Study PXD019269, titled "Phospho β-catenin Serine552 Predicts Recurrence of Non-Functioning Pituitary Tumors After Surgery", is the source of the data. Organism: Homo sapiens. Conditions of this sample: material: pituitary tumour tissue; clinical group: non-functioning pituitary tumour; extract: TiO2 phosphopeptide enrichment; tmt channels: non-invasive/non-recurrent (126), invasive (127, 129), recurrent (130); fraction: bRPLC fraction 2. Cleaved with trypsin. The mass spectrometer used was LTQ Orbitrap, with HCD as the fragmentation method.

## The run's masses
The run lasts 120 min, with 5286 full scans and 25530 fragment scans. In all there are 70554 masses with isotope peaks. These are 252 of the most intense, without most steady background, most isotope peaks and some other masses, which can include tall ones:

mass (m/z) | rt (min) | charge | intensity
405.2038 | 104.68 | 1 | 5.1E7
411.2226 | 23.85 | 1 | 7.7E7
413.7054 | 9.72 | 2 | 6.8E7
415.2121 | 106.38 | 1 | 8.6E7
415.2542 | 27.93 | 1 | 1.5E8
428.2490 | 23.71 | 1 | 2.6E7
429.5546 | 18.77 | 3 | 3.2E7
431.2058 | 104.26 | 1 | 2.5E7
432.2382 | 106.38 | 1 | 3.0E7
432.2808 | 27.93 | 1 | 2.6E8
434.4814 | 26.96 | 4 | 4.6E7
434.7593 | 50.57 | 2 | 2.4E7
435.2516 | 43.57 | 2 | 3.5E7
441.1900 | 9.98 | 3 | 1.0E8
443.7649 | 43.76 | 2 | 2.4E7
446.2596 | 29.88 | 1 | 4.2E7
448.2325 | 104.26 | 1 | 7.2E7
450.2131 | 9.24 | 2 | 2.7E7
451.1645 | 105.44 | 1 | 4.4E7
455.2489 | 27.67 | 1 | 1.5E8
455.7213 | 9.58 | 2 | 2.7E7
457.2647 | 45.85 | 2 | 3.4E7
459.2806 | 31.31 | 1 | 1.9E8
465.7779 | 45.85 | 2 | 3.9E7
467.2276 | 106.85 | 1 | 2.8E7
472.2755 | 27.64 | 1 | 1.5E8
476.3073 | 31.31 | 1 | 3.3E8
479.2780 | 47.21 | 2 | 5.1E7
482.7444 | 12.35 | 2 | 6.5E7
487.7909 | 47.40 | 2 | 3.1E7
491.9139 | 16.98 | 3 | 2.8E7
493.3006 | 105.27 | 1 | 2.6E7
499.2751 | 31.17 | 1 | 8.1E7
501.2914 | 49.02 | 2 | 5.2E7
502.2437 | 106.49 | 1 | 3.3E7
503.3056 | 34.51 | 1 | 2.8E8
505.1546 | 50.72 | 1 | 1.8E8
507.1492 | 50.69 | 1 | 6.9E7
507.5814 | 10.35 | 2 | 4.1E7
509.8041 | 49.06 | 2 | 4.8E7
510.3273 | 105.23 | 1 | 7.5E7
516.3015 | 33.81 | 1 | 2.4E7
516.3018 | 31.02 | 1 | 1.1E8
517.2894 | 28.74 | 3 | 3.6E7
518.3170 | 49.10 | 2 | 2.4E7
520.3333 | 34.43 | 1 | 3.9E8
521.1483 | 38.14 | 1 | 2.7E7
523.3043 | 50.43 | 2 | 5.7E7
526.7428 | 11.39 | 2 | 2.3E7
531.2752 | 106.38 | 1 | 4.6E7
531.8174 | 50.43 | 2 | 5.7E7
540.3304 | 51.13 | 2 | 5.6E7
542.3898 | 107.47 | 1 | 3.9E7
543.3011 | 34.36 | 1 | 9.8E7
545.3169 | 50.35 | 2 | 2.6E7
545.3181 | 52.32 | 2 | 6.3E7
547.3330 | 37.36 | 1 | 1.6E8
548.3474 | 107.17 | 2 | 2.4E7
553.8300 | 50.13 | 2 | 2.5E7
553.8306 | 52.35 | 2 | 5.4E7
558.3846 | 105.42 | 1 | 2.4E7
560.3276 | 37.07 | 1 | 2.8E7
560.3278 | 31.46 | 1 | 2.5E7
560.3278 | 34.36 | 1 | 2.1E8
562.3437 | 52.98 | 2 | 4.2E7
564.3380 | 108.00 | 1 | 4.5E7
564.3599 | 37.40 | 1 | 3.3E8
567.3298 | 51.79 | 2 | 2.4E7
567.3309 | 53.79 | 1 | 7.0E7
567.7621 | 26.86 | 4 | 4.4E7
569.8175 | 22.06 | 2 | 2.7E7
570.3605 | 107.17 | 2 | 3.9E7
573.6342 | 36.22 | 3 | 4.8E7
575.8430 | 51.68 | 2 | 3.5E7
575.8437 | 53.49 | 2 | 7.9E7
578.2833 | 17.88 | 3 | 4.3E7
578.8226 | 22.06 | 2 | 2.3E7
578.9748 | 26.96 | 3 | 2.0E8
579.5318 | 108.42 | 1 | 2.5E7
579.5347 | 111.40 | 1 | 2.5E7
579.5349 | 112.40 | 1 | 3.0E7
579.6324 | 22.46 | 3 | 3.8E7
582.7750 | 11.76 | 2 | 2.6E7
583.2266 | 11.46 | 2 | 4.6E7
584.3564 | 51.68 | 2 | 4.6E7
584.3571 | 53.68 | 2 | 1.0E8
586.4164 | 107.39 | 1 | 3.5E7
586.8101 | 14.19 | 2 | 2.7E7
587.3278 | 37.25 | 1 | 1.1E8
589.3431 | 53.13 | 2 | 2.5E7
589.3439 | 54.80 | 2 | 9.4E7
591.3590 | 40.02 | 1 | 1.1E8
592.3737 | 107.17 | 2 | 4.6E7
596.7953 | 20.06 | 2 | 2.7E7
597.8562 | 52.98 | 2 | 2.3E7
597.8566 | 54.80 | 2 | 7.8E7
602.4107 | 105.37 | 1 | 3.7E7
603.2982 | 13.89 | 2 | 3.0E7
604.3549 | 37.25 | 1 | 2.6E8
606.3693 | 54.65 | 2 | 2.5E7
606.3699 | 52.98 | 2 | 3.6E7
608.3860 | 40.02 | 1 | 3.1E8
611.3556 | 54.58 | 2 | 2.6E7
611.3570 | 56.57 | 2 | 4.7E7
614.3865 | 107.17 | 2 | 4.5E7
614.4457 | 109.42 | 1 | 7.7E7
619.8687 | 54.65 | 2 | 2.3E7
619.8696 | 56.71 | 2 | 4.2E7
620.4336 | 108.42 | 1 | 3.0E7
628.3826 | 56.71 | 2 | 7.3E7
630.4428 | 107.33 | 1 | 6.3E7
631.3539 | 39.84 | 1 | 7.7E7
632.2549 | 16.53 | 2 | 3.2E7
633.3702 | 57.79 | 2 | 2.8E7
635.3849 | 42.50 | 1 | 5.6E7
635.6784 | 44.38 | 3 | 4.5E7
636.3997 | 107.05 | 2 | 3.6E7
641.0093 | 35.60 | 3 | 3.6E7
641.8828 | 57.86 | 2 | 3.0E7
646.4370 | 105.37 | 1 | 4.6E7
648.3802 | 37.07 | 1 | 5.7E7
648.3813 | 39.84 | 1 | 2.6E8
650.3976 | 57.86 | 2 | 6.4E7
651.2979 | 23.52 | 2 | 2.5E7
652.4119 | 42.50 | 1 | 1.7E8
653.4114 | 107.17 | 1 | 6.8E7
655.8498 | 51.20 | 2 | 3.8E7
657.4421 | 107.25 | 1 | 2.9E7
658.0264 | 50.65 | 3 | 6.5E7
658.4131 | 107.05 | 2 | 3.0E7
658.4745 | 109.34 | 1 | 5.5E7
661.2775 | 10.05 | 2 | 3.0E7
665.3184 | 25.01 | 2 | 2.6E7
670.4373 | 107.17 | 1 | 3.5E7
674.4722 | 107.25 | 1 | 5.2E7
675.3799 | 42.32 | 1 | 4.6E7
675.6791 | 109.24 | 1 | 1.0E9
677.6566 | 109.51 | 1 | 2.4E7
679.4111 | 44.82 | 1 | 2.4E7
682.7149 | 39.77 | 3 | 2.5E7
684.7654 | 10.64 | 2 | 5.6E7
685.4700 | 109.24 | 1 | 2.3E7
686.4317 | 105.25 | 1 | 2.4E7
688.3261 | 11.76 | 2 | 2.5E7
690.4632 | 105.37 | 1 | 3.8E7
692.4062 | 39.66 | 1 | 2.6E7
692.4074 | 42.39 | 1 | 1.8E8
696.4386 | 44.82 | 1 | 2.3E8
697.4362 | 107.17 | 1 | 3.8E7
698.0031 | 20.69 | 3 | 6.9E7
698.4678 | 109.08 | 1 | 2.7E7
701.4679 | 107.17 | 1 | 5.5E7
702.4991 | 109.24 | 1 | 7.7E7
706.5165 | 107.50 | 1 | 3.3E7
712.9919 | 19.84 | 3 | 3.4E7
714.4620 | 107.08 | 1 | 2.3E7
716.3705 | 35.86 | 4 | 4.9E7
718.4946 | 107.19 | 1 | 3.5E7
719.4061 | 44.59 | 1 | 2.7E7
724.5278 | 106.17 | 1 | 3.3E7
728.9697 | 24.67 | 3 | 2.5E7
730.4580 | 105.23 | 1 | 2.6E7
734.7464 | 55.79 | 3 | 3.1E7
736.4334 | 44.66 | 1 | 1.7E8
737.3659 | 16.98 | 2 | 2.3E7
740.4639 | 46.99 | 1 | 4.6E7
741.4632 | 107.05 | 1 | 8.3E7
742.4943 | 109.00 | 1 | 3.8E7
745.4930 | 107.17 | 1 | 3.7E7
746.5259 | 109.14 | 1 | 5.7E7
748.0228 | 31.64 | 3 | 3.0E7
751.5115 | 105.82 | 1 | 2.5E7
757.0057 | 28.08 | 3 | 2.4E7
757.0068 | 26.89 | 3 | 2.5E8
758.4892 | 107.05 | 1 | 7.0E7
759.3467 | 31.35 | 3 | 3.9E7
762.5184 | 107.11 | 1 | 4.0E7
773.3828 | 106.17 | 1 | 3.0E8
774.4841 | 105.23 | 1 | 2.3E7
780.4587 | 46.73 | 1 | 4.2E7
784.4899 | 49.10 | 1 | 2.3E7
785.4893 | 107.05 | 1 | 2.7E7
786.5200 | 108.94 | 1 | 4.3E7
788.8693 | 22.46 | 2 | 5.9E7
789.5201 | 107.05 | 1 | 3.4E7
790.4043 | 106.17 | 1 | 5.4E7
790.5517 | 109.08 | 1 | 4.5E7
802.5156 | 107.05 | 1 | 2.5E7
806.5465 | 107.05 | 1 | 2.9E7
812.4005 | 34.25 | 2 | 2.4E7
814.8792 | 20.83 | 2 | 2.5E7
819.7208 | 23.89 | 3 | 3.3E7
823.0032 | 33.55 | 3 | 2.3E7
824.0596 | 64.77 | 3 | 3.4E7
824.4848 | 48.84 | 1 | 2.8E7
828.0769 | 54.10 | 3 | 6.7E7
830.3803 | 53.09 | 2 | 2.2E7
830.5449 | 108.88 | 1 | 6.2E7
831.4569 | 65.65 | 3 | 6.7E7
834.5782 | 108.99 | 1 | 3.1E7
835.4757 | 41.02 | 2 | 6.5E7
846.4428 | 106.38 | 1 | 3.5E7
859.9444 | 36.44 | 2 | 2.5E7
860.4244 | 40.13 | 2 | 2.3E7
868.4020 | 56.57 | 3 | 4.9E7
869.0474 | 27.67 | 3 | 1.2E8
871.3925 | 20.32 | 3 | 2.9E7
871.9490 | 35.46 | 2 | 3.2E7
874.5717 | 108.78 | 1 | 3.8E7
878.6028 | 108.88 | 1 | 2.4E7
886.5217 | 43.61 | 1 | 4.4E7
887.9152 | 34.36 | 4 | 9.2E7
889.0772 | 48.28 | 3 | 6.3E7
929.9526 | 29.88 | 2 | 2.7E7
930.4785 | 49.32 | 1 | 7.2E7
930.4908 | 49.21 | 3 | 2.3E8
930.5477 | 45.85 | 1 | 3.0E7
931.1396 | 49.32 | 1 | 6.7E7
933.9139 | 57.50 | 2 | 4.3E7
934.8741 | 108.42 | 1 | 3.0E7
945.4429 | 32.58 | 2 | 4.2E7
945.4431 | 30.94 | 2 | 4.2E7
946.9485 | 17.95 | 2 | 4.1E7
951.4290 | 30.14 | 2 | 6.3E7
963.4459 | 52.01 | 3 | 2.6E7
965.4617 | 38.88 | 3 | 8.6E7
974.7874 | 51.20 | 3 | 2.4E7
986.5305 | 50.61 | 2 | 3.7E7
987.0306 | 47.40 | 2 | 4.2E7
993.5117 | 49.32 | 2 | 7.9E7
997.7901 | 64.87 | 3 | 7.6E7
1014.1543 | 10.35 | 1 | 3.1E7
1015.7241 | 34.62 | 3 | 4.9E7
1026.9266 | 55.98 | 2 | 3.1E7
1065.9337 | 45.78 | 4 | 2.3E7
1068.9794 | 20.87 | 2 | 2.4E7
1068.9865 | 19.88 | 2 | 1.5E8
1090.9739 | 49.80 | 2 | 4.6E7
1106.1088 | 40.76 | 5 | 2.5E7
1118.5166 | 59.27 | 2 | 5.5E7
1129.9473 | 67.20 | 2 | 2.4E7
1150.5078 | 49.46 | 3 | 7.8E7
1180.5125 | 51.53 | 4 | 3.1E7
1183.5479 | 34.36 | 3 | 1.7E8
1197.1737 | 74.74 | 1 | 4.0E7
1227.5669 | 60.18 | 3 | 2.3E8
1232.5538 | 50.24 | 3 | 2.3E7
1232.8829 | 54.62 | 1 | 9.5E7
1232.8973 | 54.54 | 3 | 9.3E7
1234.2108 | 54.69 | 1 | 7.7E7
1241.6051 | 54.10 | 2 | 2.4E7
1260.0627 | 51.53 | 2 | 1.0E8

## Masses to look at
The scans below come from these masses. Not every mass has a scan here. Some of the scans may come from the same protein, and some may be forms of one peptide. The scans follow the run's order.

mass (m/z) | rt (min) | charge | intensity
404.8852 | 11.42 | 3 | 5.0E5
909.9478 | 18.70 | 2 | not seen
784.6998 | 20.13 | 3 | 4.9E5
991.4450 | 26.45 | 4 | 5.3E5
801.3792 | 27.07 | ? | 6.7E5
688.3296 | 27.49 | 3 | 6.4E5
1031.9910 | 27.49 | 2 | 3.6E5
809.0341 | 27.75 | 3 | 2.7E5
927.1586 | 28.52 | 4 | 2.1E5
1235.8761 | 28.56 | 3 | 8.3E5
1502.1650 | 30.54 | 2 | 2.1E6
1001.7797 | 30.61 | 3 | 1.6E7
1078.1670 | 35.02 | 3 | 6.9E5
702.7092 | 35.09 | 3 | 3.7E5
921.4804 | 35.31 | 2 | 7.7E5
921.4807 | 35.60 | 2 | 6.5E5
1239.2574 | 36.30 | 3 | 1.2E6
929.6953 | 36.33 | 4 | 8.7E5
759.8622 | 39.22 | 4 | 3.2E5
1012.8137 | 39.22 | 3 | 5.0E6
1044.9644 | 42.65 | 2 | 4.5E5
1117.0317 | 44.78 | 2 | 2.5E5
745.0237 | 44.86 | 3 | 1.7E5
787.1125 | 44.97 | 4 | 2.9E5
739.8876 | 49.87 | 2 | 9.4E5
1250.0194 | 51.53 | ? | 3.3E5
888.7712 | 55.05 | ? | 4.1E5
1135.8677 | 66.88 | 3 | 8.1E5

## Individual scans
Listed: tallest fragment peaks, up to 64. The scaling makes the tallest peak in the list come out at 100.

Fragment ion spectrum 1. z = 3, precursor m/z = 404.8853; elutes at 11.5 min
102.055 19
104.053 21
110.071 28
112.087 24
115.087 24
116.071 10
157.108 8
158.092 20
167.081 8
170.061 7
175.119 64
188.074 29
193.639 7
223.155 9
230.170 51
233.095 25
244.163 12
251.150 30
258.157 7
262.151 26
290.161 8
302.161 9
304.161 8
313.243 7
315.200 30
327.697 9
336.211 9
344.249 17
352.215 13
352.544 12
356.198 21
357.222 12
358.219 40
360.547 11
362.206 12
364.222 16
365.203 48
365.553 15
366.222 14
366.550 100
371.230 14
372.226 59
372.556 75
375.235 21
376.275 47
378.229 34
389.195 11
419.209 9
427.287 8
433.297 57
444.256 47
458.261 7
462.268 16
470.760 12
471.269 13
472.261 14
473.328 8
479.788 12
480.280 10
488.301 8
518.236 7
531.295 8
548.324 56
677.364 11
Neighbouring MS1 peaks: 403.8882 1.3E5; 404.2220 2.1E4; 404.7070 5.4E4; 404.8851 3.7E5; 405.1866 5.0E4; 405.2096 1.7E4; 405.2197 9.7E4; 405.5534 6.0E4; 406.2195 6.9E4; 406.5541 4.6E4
Labelled peaks: y1 (175.119), y2 (262.151), y3 (375.235), b1 2+ (193.639), b2 2+ (258.157), b3 2+ (336.211), y1-H2O (157.108), y1-NH3 (158.092), y3-H2O (357.222), y4-H3PO4 (444.256), y6-H3PO4 2+ (365.203), b3-NH3 2+ (327.697), p-H3PO4 3+ (372.226), imm E (102.055), imm R-NH3 (112.087), tag ion (230.170)
Putative peptide: (tmt)-RERS(ph)LSR - 0.70; alternatively (tmt)-RERSLS(ph)R - 0.05; alternatively none of these - 0.25
The peaks do not settle the modification site.
Protein: Serine/arginine-rich splicing factor 3 (SRSF3, P84103), if the peptide is right

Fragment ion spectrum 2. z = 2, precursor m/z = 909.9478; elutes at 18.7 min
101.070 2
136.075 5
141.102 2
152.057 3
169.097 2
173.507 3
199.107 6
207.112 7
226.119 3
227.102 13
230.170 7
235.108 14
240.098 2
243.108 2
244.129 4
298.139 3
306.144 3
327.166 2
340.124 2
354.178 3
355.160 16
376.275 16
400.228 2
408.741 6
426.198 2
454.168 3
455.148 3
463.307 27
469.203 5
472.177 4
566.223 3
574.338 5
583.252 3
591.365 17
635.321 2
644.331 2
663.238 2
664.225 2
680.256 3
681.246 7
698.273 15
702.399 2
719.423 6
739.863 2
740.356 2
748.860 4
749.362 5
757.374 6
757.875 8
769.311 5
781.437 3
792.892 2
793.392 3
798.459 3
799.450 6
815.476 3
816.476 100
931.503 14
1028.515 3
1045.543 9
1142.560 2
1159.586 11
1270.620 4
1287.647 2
Labelled peaks: y1 (376.275), y2 (463.307), y3 (591.365), y4 (719.423), y5 (816.476), y6 (931.503), y7 (1045.543), y8 (1159.586), y9 (1287.647), y9 2+ (644.331), y11 2+ (757.374), y12 2+ (792.892), b2 (235.108), b3 (306.144), y3-NH3 (574.338), y4-NH3 (702.399), y5-H2O (798.459), y5-NH3 (799.450), y7-NH3 (1028.515), y8-NH3 (1142.560), y9-NH3 (1270.620), y9-H2O 2+ (635.321), y11-NH3 2+ (748.860), a2 (207.112), AP-CO internal (141.102), AP internal (169.097), PE-CO internal (199.107), PQ internal (226.119), PE internal (227.102), QN internal (243.108), APE internal (298.139), PQQ internal (354.178), PEQ internal (355.160), APEQ internal (426.198), PEQN internal (469.203), QNND internal (472.177), PEQNND internal (698.273), imm Q (101.070), imm Y (136.075), tag ion (230.170), y11-NH3 2+ 13C (749.362), y11 2+ 13C (757.875), y12 2+ 13C (793.392)
Putative peptide: YAAPEQNNDPQQSK(tmt) - 0.99
Protein: WD repeat-containing protein 36 (WDR36, Q8NI36)

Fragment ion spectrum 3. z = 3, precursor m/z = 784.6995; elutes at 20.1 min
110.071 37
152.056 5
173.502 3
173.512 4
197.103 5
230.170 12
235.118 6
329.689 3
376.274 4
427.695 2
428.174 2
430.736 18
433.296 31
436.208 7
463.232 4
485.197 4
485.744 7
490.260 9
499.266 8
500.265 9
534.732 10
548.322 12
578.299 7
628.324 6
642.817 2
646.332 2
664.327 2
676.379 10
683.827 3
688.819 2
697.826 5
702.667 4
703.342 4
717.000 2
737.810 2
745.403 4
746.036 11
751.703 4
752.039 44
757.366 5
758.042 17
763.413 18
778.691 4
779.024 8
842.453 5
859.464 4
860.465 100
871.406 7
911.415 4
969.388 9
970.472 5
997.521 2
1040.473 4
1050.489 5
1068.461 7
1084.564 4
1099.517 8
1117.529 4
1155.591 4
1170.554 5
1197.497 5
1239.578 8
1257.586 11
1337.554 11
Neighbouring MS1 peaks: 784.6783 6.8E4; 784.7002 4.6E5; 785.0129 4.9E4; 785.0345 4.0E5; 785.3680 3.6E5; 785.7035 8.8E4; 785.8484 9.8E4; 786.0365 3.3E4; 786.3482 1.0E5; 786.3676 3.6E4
Labelled peaks: y1 (376.274), y2 (433.296), y3 (548.322), y4 (676.379), y5 (763.413), y6 (860.465), y6 2+ (430.736), y7 (997.521), y7 2+ (499.266), y8 (1084.564), y9 (1155.591), y9 2+ (578.299), y10 2+ (642.817), b6 (969.388), b7 (1068.461), b8 (1197.497), y4-H2O 2+ (329.689), y5-H2O (745.403), y6-H2O (842.453), y7-H2O 2+ (490.260), b3-H3PO4 (500.265), b4-H3PO4 (628.324), b5-H3PO4 (757.366), b6-H3PO4 (871.406), b7-H3PO4 (970.472), b8-H3PO4 (1099.517), b9-H3PO4 (1170.554), b10-H3PO4 (1257.586), b10-H2O (1337.554), b11-H3PO4 2+ (697.826), b11-H2O 2+ (737.810), b15-H3PO4 2+ (911.415), p-H3PO4 3+ (752.039), p-H2O 3+ (778.691), p-NH3 3+ (779.024), HP internal (235.118), PSQD internal (428.174), PSQDG internal (485.197), imm H (110.071), tag ion (230.170)
Putative peptide: (tmt)-S(ph)NSQENVEASHPSQDGK(tmt) - 0.80; alternatively (tmt)-SNS(ph)QENVEASHPSQDGK(tmt) - 0.20
The peaks do not settle the modification site.
Protein: Amyloid-beta A4 precursor protein-binding family A member 1 (APBA1, Q02410)

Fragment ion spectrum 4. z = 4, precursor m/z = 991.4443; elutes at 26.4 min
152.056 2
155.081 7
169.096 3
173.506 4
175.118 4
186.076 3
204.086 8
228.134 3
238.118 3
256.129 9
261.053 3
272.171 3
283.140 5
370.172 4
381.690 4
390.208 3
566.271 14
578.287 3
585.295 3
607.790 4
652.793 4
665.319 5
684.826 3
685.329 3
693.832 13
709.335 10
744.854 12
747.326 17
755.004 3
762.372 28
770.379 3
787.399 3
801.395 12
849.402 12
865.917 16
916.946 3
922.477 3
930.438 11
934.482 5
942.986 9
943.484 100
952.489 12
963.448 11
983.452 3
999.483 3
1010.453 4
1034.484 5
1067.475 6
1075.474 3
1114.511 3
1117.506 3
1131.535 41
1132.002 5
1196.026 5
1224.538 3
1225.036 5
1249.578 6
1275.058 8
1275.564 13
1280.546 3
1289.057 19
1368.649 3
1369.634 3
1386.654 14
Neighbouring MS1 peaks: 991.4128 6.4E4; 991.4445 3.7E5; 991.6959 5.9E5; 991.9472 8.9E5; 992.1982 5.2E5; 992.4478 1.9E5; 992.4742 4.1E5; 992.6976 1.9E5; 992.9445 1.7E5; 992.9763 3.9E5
Labelled peaks: y1 (175.118), y3 (390.208), y5 (578.287), y6 (665.319), y7 (762.372), y7 2+ (381.690), y8 (849.402), y9 (963.448), y10 (1034.484), y11 (1131.535), y11 2+ (566.271), y14 (1386.654), y14 2+ (693.832), b7 (747.326), b10 (1075.474), b12 2+ (652.793), b13 2+ (709.335), b14 2+ (744.854), b15 2+ (801.395), b16 2+ (865.917), b17 2+ (930.438), b18 2+ (1010.453), b19 2+ (1067.475), b21 2+ (1196.026), b22 2+ (1224.538), b23 2+ (1289.057), y11-NH3 (1114.511), y12-H2O 2+ (607.790), y14-H2O (1368.649), y14-NH3 (1369.634), y14-H2O 2+ (684.826), b23-NH3 2+ (1280.546), PG internal (155.081), PA internal (169.096), PGT-H2O internal (238.118), PGT internal (256.129), PAN internal (283.140), PANS internal (370.172), y14-H2O 2+ 13C (685.329), b22 2+ 13C (1225.036)
Putative peptide: TRGSETDGRDQTIALEEC(cam)NQEGEPGTPANSPSSTSQR - 0.99
Protein: Immunoglobulin superfamily member 1 (IGSF1, Q8N6C5)

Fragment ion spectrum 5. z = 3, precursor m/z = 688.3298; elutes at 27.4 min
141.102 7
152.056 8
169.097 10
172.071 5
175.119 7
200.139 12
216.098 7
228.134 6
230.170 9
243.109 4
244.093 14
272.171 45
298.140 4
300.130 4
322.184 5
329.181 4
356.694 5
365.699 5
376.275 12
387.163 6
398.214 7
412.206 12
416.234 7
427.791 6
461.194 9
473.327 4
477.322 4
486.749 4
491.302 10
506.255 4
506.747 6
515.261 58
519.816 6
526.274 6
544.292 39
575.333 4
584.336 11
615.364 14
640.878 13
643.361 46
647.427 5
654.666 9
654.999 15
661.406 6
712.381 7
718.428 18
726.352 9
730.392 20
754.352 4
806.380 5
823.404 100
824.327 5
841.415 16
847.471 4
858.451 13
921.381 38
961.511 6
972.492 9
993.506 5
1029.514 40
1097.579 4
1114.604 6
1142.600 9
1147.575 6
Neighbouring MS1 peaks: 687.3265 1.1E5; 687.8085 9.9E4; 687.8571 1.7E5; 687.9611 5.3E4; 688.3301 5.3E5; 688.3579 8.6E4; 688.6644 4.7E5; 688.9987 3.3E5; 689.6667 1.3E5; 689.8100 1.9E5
Labelled peaks: y1 (175.119), y2 (272.171), y7 (824.327), y8 (921.381), y8 2+ (461.194), b2 (416.234), b3 (544.292), b4 (643.361), b5 (730.392), b6 (858.451), b7 (972.492), b8 (1029.514), b9 (1142.600), y4-H3PO4 (398.214), y7-H3PO4 (726.352), y8-H3PO4 (823.404), y8-H3PO4 2+ (412.206), y10-H3PO4 (993.506), b5-H2O (712.381), a4 (615.364), a9 (1114.604), PA-CO internal (141.102), PA internal (169.097), NG internal (172.071), QV-CO internal (200.139), SQ internal (216.098), QV internal (228.134), QN internal (243.109), PAE internal (298.140), QNG internal (300.130), SQNG internal (387.163), tag ion (230.170)
Putative peptide: (tmt)-GEQVSQNGLPAEQGS(ph)PR - 0.99
Protein: Spectrin beta chain, non-erythrocytic 1 (SPTBN1, Q01082)

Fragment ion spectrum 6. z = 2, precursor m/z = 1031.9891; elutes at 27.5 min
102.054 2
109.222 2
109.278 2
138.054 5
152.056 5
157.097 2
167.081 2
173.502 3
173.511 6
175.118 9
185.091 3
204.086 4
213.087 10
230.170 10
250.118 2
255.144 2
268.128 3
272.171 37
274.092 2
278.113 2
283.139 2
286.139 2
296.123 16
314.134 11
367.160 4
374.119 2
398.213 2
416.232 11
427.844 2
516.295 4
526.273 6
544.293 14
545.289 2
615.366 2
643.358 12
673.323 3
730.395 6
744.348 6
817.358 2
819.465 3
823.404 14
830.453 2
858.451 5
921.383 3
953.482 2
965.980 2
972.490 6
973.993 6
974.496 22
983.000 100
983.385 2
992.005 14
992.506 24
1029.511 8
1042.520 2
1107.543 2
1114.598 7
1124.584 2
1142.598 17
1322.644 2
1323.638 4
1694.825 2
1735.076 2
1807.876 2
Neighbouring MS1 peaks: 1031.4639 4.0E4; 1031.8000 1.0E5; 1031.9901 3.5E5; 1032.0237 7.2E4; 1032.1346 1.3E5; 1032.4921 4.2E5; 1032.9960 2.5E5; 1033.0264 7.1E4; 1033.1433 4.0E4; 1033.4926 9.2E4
Same neutral mass as scan 5, at another charge and at about the same time. Recurring here: scan 5's b5, b6, b7, b8, b9, y1, y2 and y8.
Labelled peaks: y1 (175.118), y2 (272.171), y8 (921.383), b2 (416.232), b3 (544.293), b4 (643.358), b5 (730.395), b6 (858.451), b7 (972.490), b8 (1029.511), b9 (1142.598), y2-NH3 (255.144), y4-H3PO4 (398.213), y8-H3PO4 (823.404), y11-H3PO4 (1107.543), y13-H3PO4 (1322.644), b3-H2O (526.273), b9-H2O (1124.584), a3 (516.295), a4 (615.366), a6 (830.453), a9 (1114.598), p-H3PO4 2+ (983.000), imm E (102.054), tag ion (230.170)
Putative peptide: (tmt)-GEQVSQNGLPAEQGS(ph)PR - 0.99
Protein: Spectrin beta chain, non-erythrocytic 1 (SPTBN1, Q01082)

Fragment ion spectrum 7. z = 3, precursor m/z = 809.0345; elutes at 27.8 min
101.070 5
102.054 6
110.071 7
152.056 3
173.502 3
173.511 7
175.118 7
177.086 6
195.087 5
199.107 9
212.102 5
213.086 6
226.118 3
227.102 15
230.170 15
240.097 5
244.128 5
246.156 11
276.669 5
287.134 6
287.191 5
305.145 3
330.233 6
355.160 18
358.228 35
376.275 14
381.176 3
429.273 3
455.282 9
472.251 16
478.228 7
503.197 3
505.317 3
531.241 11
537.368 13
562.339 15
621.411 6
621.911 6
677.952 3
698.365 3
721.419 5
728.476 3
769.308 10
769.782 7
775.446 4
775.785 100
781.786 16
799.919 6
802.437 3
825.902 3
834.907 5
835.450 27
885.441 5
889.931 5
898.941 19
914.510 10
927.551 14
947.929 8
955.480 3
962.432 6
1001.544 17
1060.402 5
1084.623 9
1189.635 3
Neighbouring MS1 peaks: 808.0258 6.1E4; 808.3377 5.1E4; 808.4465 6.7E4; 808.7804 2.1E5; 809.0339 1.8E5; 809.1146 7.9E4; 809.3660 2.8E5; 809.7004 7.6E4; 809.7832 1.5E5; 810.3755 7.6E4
Labelled peaks: y2 (177.086), y3 (305.145), y5 (531.241), b1 (287.191), b2 (358.228), b3 (455.282), b7 (835.450), b11 (1189.635), b17 2+ (947.929), y3-H2O (287.134), b13-H3PO4 2+ (698.365), b16-H3PO4 2+ (834.907), b17-H3PO4 2+ (898.941), a2 (330.233), EQP internal (355.160), PPGE internal (381.176), PPPGE internal (478.228), imm Q (101.070), imm E (102.054), imm H (110.071), tag ion (230.170)
Putative peptide: (tmt)-GAPPPGEPGLSHS(ph)GSEQPEQTG - 0.65; alternatively (tmt)-GAPPPGEPGLSHSGS(ph)EQPEQTG - 0.15; alternatively (tmt)-GAPPPGEPGLS(ph)HSGSEQPEQTG - 0.10
The peaks do not settle the modification site.
Protein: Basal cell adhesion molecule (BCAM, P50895)

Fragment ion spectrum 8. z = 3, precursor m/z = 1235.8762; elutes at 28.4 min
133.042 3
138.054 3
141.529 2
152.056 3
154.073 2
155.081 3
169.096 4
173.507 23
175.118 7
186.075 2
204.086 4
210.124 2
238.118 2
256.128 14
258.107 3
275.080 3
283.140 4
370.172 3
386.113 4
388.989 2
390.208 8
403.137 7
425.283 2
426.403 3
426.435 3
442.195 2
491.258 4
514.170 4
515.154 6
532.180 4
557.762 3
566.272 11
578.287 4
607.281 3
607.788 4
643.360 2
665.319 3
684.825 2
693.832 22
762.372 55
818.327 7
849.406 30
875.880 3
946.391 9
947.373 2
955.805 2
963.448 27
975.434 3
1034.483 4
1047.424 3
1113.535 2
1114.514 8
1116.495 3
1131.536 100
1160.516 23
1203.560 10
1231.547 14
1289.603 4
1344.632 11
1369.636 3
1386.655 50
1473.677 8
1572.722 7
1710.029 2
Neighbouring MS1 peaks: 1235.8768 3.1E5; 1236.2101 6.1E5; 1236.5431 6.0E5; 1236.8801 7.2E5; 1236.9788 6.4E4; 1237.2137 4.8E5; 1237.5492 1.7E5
Relative to scan 4, the neutral mass is about 257.14 Da lighter. Shared peaks include that scan's y7, y8, y9, y10, y11, y11 2+, y14 and y14 2+. Moved by the same mass: scan 4's b10 to 818.327 (b8 here).
Labelled peaks: y1 (175.118), y3 (390.208), y4 (491.258), y5 (578.287), y6 (665.319), y7 (762.372), y8 (849.406), y9 (963.448), y10 (1034.483), y11 (1131.536), y11 2+ (566.272), y13 (1289.603), y14 (1386.655), y14 2+ (693.832), y16 (1572.722), b8 (818.327), b9 (946.391), b10 (1047.424), b11 (1160.516), b12 (1231.547), b13 (1344.632), b14 (1473.677), y11-NH3 (1114.514), y11-NH3 2+ (557.762), y12-H2O 2+ (607.788), y14-NH3 (1369.636), y14-H2O 2+ (684.825), a12 (1203.560), PG internal (155.081), PA internal (169.096), PGT-H2O internal (238.118), PGT internal (256.128), QE internal (258.107), C(cam)N internal (275.080), PAN internal (283.140), PANS internal (370.172), C(cam)NQ internal (403.137), EC(cam)NQ internal (532.180), imm C(cam) (133.042)
Putative peptide: GSETDGRDQTIALEEC(cam)NQEGEPGTPANSPSSTSQR - 0.99
Protein: Immunoglobulin superfamily member 1 (IGSF1, Q8N6C5)

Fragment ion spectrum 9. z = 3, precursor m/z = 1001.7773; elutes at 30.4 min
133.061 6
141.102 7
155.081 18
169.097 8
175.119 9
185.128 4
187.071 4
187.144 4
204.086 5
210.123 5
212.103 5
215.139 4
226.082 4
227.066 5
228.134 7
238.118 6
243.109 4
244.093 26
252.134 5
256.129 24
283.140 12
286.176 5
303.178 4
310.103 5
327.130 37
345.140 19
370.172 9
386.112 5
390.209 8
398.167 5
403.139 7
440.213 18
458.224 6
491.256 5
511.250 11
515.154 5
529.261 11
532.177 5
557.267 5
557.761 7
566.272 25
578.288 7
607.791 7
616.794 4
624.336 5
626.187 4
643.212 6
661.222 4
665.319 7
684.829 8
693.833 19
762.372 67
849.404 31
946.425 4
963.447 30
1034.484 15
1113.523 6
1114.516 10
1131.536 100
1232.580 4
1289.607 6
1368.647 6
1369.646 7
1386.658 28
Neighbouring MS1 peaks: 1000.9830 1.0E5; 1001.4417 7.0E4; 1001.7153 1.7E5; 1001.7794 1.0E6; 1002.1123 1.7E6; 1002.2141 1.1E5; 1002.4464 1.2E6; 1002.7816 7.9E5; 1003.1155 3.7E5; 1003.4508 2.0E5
Against scan 8, this peptide measures about 702.30 Da lighter. Shared peaks include scan 8's y8, y9, y10, y11, y11 2+, y13, y14 and y14 2+. Moved by the same mass: scan 8's b9 to 244.093 (b2 here), b11 to 458.224 (b4 here), b12 to 529.261 (b5 here).
Labelled peaks: y1 (175.119), y2 (303.178), y3 (390.209), y4 (491.256), y5 (578.288), y6 (665.319), y7 (762.372), y8 (849.404), y9 (963.447), y10 (1034.484), y11 (1131.536), y11 2+ (566.272), y12 (1232.580), y12 2+ (616.794), y13 (1289.607), y14 (1386.658), y14 2+ (693.833), b2 (244.093), b3 (345.140), b4 (458.224), b5 (529.261), y9-NH3 (946.425), y11-H2O (1113.523), y11-NH3 (1114.516), y11-H2O 2+ (557.267), y11-NH3 2+ (557.761), y12-H2O 2+ (607.791), y14-H2O (1368.647), y14-H2O 2+ (684.829), b2-H2O (226.082), b2-NH3 (227.066), b3-H2O (327.130), b4-H2O (440.213), b5-H2O (511.250), b6-H2O (624.336), PA-CO internal (141.102), PG internal (155.081), PA internal (169.097), IA internal (185.128), EG internal (187.071), TI-CO internal (187.144), TI internal (215.139), PGT-H2O internal (238.118), NQ internal (243.109), PGT internal (256.129), PAN internal (283.140), TIA internal (286.176), PANS internal (370.172), C(cam)NQ internal (403.139), EC(cam)NQ internal (532.177), y14-H2O 13C (1369.646)
Putative peptide: DQTIALEEC(cam)NQEGEPGTPANSPSSTSQR - 0.99
Protein: Immunoglobulin superfamily member 1 (IGSF1, Q8N6C5)

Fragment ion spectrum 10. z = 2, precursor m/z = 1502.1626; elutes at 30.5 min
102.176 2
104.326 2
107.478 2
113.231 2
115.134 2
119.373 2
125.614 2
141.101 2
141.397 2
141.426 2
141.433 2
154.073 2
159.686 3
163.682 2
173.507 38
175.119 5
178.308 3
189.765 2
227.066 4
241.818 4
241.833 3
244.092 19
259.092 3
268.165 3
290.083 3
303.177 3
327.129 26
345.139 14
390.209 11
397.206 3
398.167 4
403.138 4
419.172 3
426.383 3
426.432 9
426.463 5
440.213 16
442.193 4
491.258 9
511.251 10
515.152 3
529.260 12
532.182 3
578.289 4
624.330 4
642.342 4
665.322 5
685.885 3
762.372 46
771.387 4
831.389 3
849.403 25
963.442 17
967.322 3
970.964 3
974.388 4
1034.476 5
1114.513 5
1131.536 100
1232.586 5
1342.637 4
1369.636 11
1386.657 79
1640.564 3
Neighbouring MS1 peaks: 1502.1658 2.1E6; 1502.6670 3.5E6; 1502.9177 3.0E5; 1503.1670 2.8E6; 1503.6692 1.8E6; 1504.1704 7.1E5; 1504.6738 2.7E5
Same neutral mass as scan 9, in a different charge state and at about the same time. Recurring here: that scan's y6, y7, y8, y9, y10, y11, y12 and y14.
Labelled peaks: y1 (175.119), y2 (303.177), y3 (390.209), y4 (491.258), y5 (578.289), y6 (665.322), y7 (762.372), y8 (849.403), y9 (963.442), y10 (1034.476), y11 (1131.536), y12 (1232.586), y14 (1386.657), b2 (244.092), b3 (345.139), b5 (529.260), b6 (642.342), b7 (771.387), y8-H2O (831.389), y11-NH3 (1114.513), y14-NH3 (1369.636), b2-NH3 (227.066), b3-H2O (327.129), b4-H2O (440.213), b5-H2O (511.251), b6-H2O (624.330), EE internal (259.092), C(cam)NQ internal (403.138), EC(cam)NQ internal (532.182)
Putative peptide: DQTIALEEC(cam)NQEGEPGTPANSPSSTSQR - 0.99
Protein: Immunoglobulin superfamily member 1 (IGSF1, Q8N6C5)

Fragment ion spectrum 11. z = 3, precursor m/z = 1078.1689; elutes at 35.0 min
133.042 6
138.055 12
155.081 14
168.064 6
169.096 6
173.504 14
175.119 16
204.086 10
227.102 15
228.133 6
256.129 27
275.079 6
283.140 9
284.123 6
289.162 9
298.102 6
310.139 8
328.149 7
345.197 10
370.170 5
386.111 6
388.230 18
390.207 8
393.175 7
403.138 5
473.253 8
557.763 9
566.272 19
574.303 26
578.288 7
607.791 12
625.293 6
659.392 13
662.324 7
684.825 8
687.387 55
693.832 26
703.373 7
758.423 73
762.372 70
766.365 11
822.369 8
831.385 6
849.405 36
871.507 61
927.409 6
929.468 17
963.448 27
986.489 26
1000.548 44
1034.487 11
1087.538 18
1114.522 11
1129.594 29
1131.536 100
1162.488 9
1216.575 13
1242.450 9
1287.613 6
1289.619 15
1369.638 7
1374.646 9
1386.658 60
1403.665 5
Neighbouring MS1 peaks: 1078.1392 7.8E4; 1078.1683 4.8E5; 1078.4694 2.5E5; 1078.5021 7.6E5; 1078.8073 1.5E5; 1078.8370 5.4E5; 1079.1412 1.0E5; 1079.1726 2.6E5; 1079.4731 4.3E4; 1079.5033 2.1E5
Compared with scan 10, the neutral mass is about 229.17 Da heavier. Recurring here: that scan's y3, y5, y7, y8, y9, y10, y11 and y14. Shifted by that mass: scan 10's b3 to 574.303, b5 to 758.423, b6 to 871.507, b7 to 1000.548.
Labelled peaks: y1 (175.119), y3 (390.207), y5 (578.288), y7 (762.372), y8 (849.405), y9 (963.448), y10 (1034.487), y11 (1131.536), y11 2+ (566.272), y14 (1386.658), y14 2+ (693.832), b1 (345.197), b2 (473.253), b3 (574.303), b4 (687.387), b5 (758.423), b6 (871.507), b7 (1000.548), b8 (1129.594), b9 (1289.619), b10 (1403.665), y11-NH3 2+ (557.763), y12-H2O 2+ (607.791), y14-NH3 (1369.638), y14-H2O 2+ (684.825), a4 (659.392), PG internal (155.081), PA internal (169.096), EP internal (227.102), PGT internal (256.129), C(cam)N internal (275.079), PAN internal (283.140), GEP internal (284.123), PANS internal (370.170), C(cam)NQ internal (403.138), imm C(cam) (133.042)
Putative peptide: (tmt)-DQTIALEEC(cam)NQEGEPGTPANSPSSTSQR - 0.99
Protein: Immunoglobulin superfamily member 1 (IGSF1, Q8N6C5)

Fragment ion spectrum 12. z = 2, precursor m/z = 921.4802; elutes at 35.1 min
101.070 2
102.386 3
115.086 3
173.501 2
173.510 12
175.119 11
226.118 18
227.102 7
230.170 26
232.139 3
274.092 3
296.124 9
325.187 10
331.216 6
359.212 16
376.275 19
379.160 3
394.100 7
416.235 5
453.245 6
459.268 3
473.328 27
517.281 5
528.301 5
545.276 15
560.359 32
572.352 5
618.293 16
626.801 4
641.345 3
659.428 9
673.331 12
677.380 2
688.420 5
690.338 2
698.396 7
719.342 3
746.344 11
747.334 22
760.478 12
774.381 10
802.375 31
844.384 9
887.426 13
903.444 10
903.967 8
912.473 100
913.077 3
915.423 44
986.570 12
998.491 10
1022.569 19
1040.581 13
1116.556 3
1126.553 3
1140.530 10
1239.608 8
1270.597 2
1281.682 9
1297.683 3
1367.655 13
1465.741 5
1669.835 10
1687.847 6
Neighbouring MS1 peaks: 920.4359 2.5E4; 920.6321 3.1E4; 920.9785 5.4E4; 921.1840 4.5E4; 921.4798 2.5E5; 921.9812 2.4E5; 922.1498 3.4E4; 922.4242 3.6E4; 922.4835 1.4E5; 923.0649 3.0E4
Labelled peaks: none
Putative peptide: unassigned

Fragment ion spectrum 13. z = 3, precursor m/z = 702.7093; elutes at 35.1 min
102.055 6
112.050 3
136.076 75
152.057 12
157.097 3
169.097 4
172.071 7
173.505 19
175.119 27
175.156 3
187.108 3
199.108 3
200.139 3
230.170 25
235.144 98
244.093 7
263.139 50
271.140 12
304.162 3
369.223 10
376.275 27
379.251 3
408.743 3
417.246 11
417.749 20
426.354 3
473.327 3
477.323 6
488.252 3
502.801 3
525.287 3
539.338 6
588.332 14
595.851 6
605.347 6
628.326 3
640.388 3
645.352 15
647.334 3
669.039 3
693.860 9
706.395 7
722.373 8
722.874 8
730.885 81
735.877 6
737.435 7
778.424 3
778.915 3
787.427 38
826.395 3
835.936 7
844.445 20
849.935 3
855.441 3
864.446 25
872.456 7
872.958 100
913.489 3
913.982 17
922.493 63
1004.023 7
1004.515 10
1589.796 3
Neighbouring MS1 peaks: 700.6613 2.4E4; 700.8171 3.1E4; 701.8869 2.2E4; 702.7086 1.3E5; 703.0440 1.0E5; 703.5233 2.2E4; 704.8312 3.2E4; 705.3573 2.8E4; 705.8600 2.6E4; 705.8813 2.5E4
Labelled peaks: y1 (175.119), y2 (304.162), y3 (417.246), y5 (647.334), y6 2+ (502.801), y8 2+ (588.332), y9 2+ (645.352), y11 2+ (730.885), y12 2+ (787.427), y13 2+ (844.445), y14 2+ (872.958), y15 2+ (922.493), y16 2+ (1004.023), b2 (263.139), y10-NH3 2+ (693.860), y11-NH3 2+ (722.373), y12-H2O 2+ (778.424), y12-NH3 2+ (778.915), y13-NH3 2+ (835.936), y14-NH3 2+ (864.446), y15-H2O 2+ (913.489), y15-NH3 2+ (913.982), a2 (235.144), VG internal (157.097), GN internal (172.071), VGN internal (271.140), imm E (102.055), imm Y (136.076), tag ion (230.170), y11-NH3 2+ 13C (722.874)
Putative peptide: VYVGNLGNNGNK(tmt)TELER - 0.99
Protein: Serine/arginine-rich splicing factor 3 (SRSF3, P84103)

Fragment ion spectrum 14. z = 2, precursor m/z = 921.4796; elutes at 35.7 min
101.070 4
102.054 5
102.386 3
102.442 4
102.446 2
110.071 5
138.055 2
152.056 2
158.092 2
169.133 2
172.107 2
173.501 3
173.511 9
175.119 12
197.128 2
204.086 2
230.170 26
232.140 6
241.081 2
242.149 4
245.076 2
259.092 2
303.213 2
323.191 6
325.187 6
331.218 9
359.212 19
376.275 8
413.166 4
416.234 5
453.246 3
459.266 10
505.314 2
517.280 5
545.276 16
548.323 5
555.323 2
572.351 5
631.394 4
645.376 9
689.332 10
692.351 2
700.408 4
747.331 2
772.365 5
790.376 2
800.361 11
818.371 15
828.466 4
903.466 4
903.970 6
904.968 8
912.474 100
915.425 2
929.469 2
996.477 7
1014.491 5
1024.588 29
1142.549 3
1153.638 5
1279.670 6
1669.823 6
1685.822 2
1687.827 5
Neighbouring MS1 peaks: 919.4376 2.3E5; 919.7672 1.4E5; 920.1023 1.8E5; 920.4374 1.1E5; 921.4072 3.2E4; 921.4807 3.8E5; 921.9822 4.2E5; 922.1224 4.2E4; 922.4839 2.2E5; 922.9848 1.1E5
Labelled peaks: none
Putative peptide: no peptide assigned

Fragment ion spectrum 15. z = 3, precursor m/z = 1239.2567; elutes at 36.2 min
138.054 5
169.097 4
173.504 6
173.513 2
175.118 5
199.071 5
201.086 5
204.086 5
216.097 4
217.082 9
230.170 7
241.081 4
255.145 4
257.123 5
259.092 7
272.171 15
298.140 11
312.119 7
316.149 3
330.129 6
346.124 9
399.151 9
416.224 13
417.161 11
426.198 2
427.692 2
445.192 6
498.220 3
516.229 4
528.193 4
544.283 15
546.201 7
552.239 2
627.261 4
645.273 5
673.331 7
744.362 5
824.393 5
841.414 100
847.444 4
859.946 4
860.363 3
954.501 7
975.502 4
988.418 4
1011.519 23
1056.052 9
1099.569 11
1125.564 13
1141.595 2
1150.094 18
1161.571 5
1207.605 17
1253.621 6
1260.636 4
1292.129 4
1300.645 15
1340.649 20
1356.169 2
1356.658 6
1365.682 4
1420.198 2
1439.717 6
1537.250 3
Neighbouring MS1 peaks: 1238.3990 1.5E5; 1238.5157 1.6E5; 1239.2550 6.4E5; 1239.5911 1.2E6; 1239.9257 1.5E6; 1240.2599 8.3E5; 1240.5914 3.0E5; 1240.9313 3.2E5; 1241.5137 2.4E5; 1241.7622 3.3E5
Labelled peaks: y1 (175.118), y2 (272.171), y4 (416.224), y5 (544.283), y6 (673.331), y7 (744.362), y8 (841.414), y9 (954.501), y10 (1011.519), y11 (1125.564), y12 (1253.621), y13 (1340.649), y14 (1439.717), y18 2+ (1056.052), y19 2+ (1099.569), y20 2+ (1150.094), y21 2+ (1207.605), y22 2+ (1300.645), b3 (316.149), b4 (445.192), b5 (516.229), b6 (645.273), b8 (860.363), b9 (988.418), y2-NH3 (255.145), y8-NH3 (824.393), y22-NH3 2+ (1292.129), y23-NH3 2+ (1356.169), y24-NH3 2+ (1420.198), b2-H2O (169.097), b3-H2O (298.140), b5-H2O (498.220), b6-H2O (627.261), SE-H2O internal (199.071), EA internal (201.086), SQ internal (216.097), SE internal (217.082), EE-H2O internal (241.081), QQ internal (257.123), EE internal (259.092), EEA-H2O internal (312.119), EEA internal (330.129), SEE internal (346.124), SEEA internal (417.161), PAEQ internal (426.198), tag ion (230.170)
Putative peptide: VSEEAESQQQWDTSK(tmt)GEQVSQNGLPAEQGSPR - 0.99
Protein: Spectrin beta chain, non-erythrocytic 1 (SPTBN1, Q01082)

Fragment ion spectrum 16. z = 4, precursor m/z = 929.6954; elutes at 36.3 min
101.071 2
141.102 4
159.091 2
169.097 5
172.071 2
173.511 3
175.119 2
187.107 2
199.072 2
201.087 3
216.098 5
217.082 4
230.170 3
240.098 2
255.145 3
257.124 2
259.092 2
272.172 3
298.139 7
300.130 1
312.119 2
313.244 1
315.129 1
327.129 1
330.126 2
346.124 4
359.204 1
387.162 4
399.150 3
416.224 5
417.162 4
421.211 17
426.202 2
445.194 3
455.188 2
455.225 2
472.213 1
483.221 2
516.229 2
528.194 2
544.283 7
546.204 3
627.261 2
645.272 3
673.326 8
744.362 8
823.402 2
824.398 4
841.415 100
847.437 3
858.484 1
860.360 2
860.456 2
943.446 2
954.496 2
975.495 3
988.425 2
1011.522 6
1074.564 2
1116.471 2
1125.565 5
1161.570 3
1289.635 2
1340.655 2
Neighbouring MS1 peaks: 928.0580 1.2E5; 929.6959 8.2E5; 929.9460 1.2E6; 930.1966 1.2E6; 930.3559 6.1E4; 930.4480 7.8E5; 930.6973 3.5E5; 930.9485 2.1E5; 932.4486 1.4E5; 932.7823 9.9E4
The same neutral mass as scan 15, in a different charge state and at about the same time. Recurring here: that scan's y5, y6, y7, y8, y9, y10, y11 and y13.
Labelled peaks: y1 (175.119), y2 (272.172), y3 (359.204), y4 (416.224), y5 (544.283), y6 (673.326), y7 (744.362), y8 (841.415), y8 2+ (421.211), y9 (954.496), y10 (1011.522), y11 (1125.565), y13 (1340.655), b2 (187.107), b4 (445.194), b5 (516.229), b6 (645.272), b8 (860.360), b9 (988.425), b10 (1116.471), y2-NH3 (255.145), y8-H2O (823.402), b2-H2O (169.097), b3-H2O (298.139), b6-H2O (627.261), NG internal (172.071), SE-H2O internal (199.072), EA internal (201.087), SQ internal (216.098), SE internal (217.082), QQ internal (257.124), EE internal (259.092), QNG internal (300.130), GEQ internal (315.129), SEE internal (346.124), SQNG internal (387.162), SEEA internal (417.162), SQQQ internal (472.213), PAEQG internal (483.221), imm Q (101.071), imm W (159.091), tag ion (230.170)
Putative peptide: VSEEAESQQQWDTSK(tmt)GEQVSQNGLPAEQGSPR - 0.99
Protein: Spectrin beta chain, non-erythrocytic 1 (SPTBN1, Q01082)

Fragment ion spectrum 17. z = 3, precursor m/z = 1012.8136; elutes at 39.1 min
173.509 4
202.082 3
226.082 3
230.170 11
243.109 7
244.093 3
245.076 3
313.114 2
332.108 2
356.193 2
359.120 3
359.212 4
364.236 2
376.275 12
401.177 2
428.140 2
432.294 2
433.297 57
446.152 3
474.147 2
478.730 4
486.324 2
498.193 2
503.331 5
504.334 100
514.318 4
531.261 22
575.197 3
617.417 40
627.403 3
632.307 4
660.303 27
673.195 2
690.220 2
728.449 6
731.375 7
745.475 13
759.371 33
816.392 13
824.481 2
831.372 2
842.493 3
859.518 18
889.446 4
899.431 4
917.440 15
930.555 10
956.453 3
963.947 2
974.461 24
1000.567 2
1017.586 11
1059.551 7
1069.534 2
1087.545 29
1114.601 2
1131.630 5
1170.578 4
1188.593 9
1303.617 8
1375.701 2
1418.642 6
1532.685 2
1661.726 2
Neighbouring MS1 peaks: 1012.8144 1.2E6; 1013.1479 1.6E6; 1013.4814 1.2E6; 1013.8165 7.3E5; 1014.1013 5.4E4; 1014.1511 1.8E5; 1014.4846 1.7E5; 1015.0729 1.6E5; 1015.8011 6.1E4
Labelled peaks: y1 (376.275), y2 (433.297), y3 (504.334), y4 (617.417), y5 (745.475), y6 (859.518), y7 (930.555), y8 (1017.586), y9 (1131.630), y11 (1375.701), b1 (359.212), b3 (531.261), b4 (660.303), b5 (759.371), b6 (816.392), b7 (917.440), b8 (974.461), b9 (1087.545), b10 (1188.593), b11 (1303.617), b12 (1418.642), b13 (1532.685), b14 (1661.726), y3-H2O (486.324), y5-NH3 (728.449), y6-NH3 (842.493), y8-NH3 (1000.567), y9-NH3 (1114.601), b7-H2O (899.431), b8-H2O (956.453), b9-H2O (1069.534), b10-H2O (1170.578), a4 (632.307), a5 (731.375), a7 (889.446), a9 (1059.551), NS internal (202.082), NE-H2O internal (226.082), NQ internal (243.109), NE internal (244.093), DE internal (245.076), TDD internal (332.108), NQI internal (356.193), DNE internal (359.120), SANQ internal (401.177), TDDN internal (446.152), DDNE internal (474.147), tag ion (230.170)
Putative peptide: (tmt)-EGDEVGTGITDDNEDENSANQIAGK(tmt) - 0.99
Protein: Integrator complex subunit 14 (INTS14, Q96SY0)

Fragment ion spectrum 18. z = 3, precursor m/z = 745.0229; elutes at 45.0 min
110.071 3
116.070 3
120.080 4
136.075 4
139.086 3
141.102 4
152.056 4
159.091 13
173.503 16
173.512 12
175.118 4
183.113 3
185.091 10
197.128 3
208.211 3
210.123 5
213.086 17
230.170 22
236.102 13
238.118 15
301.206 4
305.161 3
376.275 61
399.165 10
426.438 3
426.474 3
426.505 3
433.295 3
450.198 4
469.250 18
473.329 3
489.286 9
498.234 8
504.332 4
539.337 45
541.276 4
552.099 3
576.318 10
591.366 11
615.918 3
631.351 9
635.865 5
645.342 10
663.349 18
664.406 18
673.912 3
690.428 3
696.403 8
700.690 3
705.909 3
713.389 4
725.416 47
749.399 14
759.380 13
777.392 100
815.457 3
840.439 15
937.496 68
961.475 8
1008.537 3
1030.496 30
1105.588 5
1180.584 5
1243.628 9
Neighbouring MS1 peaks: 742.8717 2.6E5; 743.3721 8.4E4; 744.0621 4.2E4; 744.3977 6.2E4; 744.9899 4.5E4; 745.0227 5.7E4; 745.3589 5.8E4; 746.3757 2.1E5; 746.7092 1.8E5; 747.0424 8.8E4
Labelled peaks: y1 (376.275), y2 (539.337), y3 (725.416), y4 (840.439), y5 (937.496), y5 2+ (469.250), y6 (1008.537), y7 (1105.588), b1 (301.206), b3 (489.286), b4 (576.318), b5 (663.349), b6 (777.392), b8 (961.475), b5-H2O (645.342), b6-H2O (759.380), b9-H3PO4 (1030.496), a6 (749.399), PS internal (185.091), PD internal (213.086), PDW internal (399.165), imm Y (136.075), imm W (159.091), tag ion (230.170)
Putative peptide: (tmt)-ATSSSNPSS(ph)PAPDWYK(tmt) - 0.98
Protein: Transcriptional regulator ATRX (ATRX, P46100)

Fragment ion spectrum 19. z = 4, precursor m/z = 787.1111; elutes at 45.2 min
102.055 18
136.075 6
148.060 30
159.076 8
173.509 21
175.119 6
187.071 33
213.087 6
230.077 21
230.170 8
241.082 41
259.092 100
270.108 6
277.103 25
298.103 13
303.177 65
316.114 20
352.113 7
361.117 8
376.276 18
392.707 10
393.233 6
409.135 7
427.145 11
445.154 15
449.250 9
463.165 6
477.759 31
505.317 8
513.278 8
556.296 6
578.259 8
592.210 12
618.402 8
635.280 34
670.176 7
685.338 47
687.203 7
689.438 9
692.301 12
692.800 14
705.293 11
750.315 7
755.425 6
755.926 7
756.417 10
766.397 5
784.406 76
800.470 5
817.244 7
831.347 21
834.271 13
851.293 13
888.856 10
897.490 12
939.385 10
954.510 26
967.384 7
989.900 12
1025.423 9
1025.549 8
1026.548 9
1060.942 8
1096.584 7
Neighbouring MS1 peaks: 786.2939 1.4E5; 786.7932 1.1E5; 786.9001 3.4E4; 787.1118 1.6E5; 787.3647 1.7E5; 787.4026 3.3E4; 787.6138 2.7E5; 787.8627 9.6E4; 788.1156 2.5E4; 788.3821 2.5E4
Labelled peaks: y1 (175.119), y2 (303.177), y9 2+ (578.259), y10 2+ (635.280), y11 2+ (692.301), y13 2+ (831.347), y14 2+ (888.856), y15 2+ (939.385), y16 2+ (989.900), y17 2+ (1025.423), y18 2+ (1060.942), y20 3+ (750.315), b1 (393.233), b2 (556.296), b3 (685.338), b4 (784.406), b5 (897.490), b6 (954.510), b7 (1025.549), b8 (1096.584), b4-H2O (766.397), imm E (102.055), imm Y (136.075), tag ion (230.170), y11 2+ 13C (692.800), b7 13C (1026.548)
Putative peptide: (tmt)-YYEVLGAAATTDYN(deam)NNHEGREEDQR - 0.60; alternatively (tmt)-YYEVLGAAATTDYNN(deam)NHEGREEDQR - 0.35
The peaks do not settle the modification site.
Protein: Large proline-rich protein BAG6 (BAG6, P46379)

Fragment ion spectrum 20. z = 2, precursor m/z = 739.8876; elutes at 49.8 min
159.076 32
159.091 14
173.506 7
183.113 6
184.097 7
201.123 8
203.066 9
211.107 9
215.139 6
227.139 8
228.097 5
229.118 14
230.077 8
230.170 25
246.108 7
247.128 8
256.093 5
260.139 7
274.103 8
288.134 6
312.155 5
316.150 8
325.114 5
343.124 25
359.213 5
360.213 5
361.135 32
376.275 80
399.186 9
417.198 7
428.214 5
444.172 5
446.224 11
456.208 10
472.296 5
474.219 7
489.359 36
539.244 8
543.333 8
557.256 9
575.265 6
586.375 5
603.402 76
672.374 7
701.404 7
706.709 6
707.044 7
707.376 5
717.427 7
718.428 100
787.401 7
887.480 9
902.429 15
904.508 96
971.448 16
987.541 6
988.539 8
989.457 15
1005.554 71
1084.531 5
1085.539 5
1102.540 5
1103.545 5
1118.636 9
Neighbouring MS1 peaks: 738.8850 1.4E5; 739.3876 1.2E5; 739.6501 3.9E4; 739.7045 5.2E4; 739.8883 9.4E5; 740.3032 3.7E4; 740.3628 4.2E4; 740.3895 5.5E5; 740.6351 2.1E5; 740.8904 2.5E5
Labelled peaks: y1 (376.275), y2 (489.359), y3 (603.402), y4 (718.428), y5 (904.508), y6 (1005.554), y7 (1118.636), b2 (159.076), b3 (246.108), b4 (361.135), b5 (474.219), b6 (575.265), y3-NH3 (586.375), y4-NH3 (701.404), y5-NH3 (887.480), y6-H2O (987.541), b3-H2O (228.097), b4-H2O (343.124), b5-H2O (456.208), b6-H2O (557.256), a5 (446.224), DL-CO internal (201.123), SD internal (203.066), LT internal (215.139), DL internal (229.118), DN internal (230.077), ASD-H2O internal (256.093), TW-CO internal (260.139), ASD internal (274.103), TW internal (288.134), SDL internal (316.150), SDLT internal (417.198), imm W (159.091), tag ion (230.170)
Putative peptide: SASDLTWDNLK(tmt) - 0.99
Protein: Serotransferrin (TF, P02787)

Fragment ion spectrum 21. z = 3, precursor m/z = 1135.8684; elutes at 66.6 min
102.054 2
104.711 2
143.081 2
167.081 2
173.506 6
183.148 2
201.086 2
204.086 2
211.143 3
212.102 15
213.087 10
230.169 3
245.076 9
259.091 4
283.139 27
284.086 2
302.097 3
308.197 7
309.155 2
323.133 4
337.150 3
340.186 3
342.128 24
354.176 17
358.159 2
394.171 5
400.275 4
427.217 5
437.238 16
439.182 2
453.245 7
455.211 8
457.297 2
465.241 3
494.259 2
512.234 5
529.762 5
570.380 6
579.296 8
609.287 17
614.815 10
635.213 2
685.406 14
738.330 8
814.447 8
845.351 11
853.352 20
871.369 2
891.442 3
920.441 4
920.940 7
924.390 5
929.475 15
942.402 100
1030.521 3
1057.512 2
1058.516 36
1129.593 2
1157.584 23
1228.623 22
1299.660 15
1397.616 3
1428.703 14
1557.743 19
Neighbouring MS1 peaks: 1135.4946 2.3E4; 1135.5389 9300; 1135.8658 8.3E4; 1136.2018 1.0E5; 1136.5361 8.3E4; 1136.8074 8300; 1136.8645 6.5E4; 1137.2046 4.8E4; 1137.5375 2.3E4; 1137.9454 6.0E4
Labelled peaks: none
Putative peptide: no peptide assigned

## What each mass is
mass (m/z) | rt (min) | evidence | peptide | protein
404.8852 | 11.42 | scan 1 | (tmt)-RERS(ph)LSR (uncertain) | SRSF3, if the peptide is right
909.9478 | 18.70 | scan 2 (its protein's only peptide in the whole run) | YAAPEQNNDPQQSK(tmt) | WDR36 (rests on one peptide)
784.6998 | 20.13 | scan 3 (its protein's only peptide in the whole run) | (tmt)-S(ph)NSQENVEASHPSQDGK(tmt) (site uncertain) | APBA1 (rests on one peptide)
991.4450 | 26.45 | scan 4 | TRGSETDGRDQTIALEEC(cam)NQEGEPGTPANSPSSTSQR | IGSF1
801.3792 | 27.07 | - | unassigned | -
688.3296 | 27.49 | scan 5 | (tmt)-GEQVSQNGLPAEQGS(ph)PR | SPTBN1
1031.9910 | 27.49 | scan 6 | (tmt)-GEQVSQNGLPAEQGS(ph)PR | SPTBN1
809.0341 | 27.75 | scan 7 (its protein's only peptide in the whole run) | (tmt)-GAPPPGEPGLSHS(ph)GSEQPEQTG (site uncertain) | BCAM (rests on one peptide)
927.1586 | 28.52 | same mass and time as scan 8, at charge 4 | GSETDGRDQTIALEEC(cam)NQEGEPGTPANSPSSTSQR | IGSF1
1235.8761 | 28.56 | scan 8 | GSETDGRDQTIALEEC(cam)NQEGEPGTPANSPSSTSQR | IGSF1
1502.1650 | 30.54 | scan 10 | DQTIALEEC(cam)NQEGEPGTPANSPSSTSQR | IGSF1
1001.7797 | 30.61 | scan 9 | DQTIALEEC(cam)NQEGEPGTPANSPSSTSQR | IGSF1
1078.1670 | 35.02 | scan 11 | (tmt)-DQTIALEEC(cam)NQEGEPGTPANSPSSTSQR | IGSF1
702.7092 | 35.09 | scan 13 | VYVGNLGNNGNK(tmt)TELER | SRSF3
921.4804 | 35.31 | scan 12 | unassigned | -
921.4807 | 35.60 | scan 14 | unassigned | -
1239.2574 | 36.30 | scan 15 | VSEEAESQQQWDTSK(tmt)GEQVSQNGLPAEQGSPR | SPTBN1
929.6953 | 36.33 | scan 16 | VSEEAESQQQWDTSK(tmt)GEQVSQNGLPAEQGSPR | SPTBN1
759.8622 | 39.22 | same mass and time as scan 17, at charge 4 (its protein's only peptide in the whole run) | (tmt)-EGDEVGTGITDDNEDENSANQIAGK(tmt) | INTS14 (rests on one peptide)
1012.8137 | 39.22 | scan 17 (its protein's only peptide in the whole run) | (tmt)-EGDEVGTGITDDNEDENSANQIAGK(tmt) | INTS14 (rests on one peptide)
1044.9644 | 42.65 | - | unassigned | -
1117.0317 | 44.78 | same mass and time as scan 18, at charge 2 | (tmt)-ATSSSNPSS(ph)PAPDWYK(tmt) | ATRX
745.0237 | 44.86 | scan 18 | (tmt)-ATSSSNPSS(ph)PAPDWYK(tmt) | ATRX
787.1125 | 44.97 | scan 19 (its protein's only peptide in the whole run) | (tmt)-YYEVLGAAATTDYN(deam)NNHEGREEDQR (site uncertain) | BAG6 (rests on one peptide)
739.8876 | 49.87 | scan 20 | SASDLTWDNLK(tmt) | TF
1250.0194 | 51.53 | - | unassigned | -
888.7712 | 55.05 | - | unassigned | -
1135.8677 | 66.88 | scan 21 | unassigned | -

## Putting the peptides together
- Scans 4, 8, 9, 10 and 11: 3 peptides of Immunoglobulin superfamily member 1 (IGSF1, Q8N6C5). These scans cover residues 1291-1327 of its 1336 residues.
- Scans 5, 6, 15 and 16: 2 peptides of Spectrin beta chain, non-erythrocytic 1 (SPTBN1, Q01082). These scans cover residues 2109-2140 of its 2364 residues.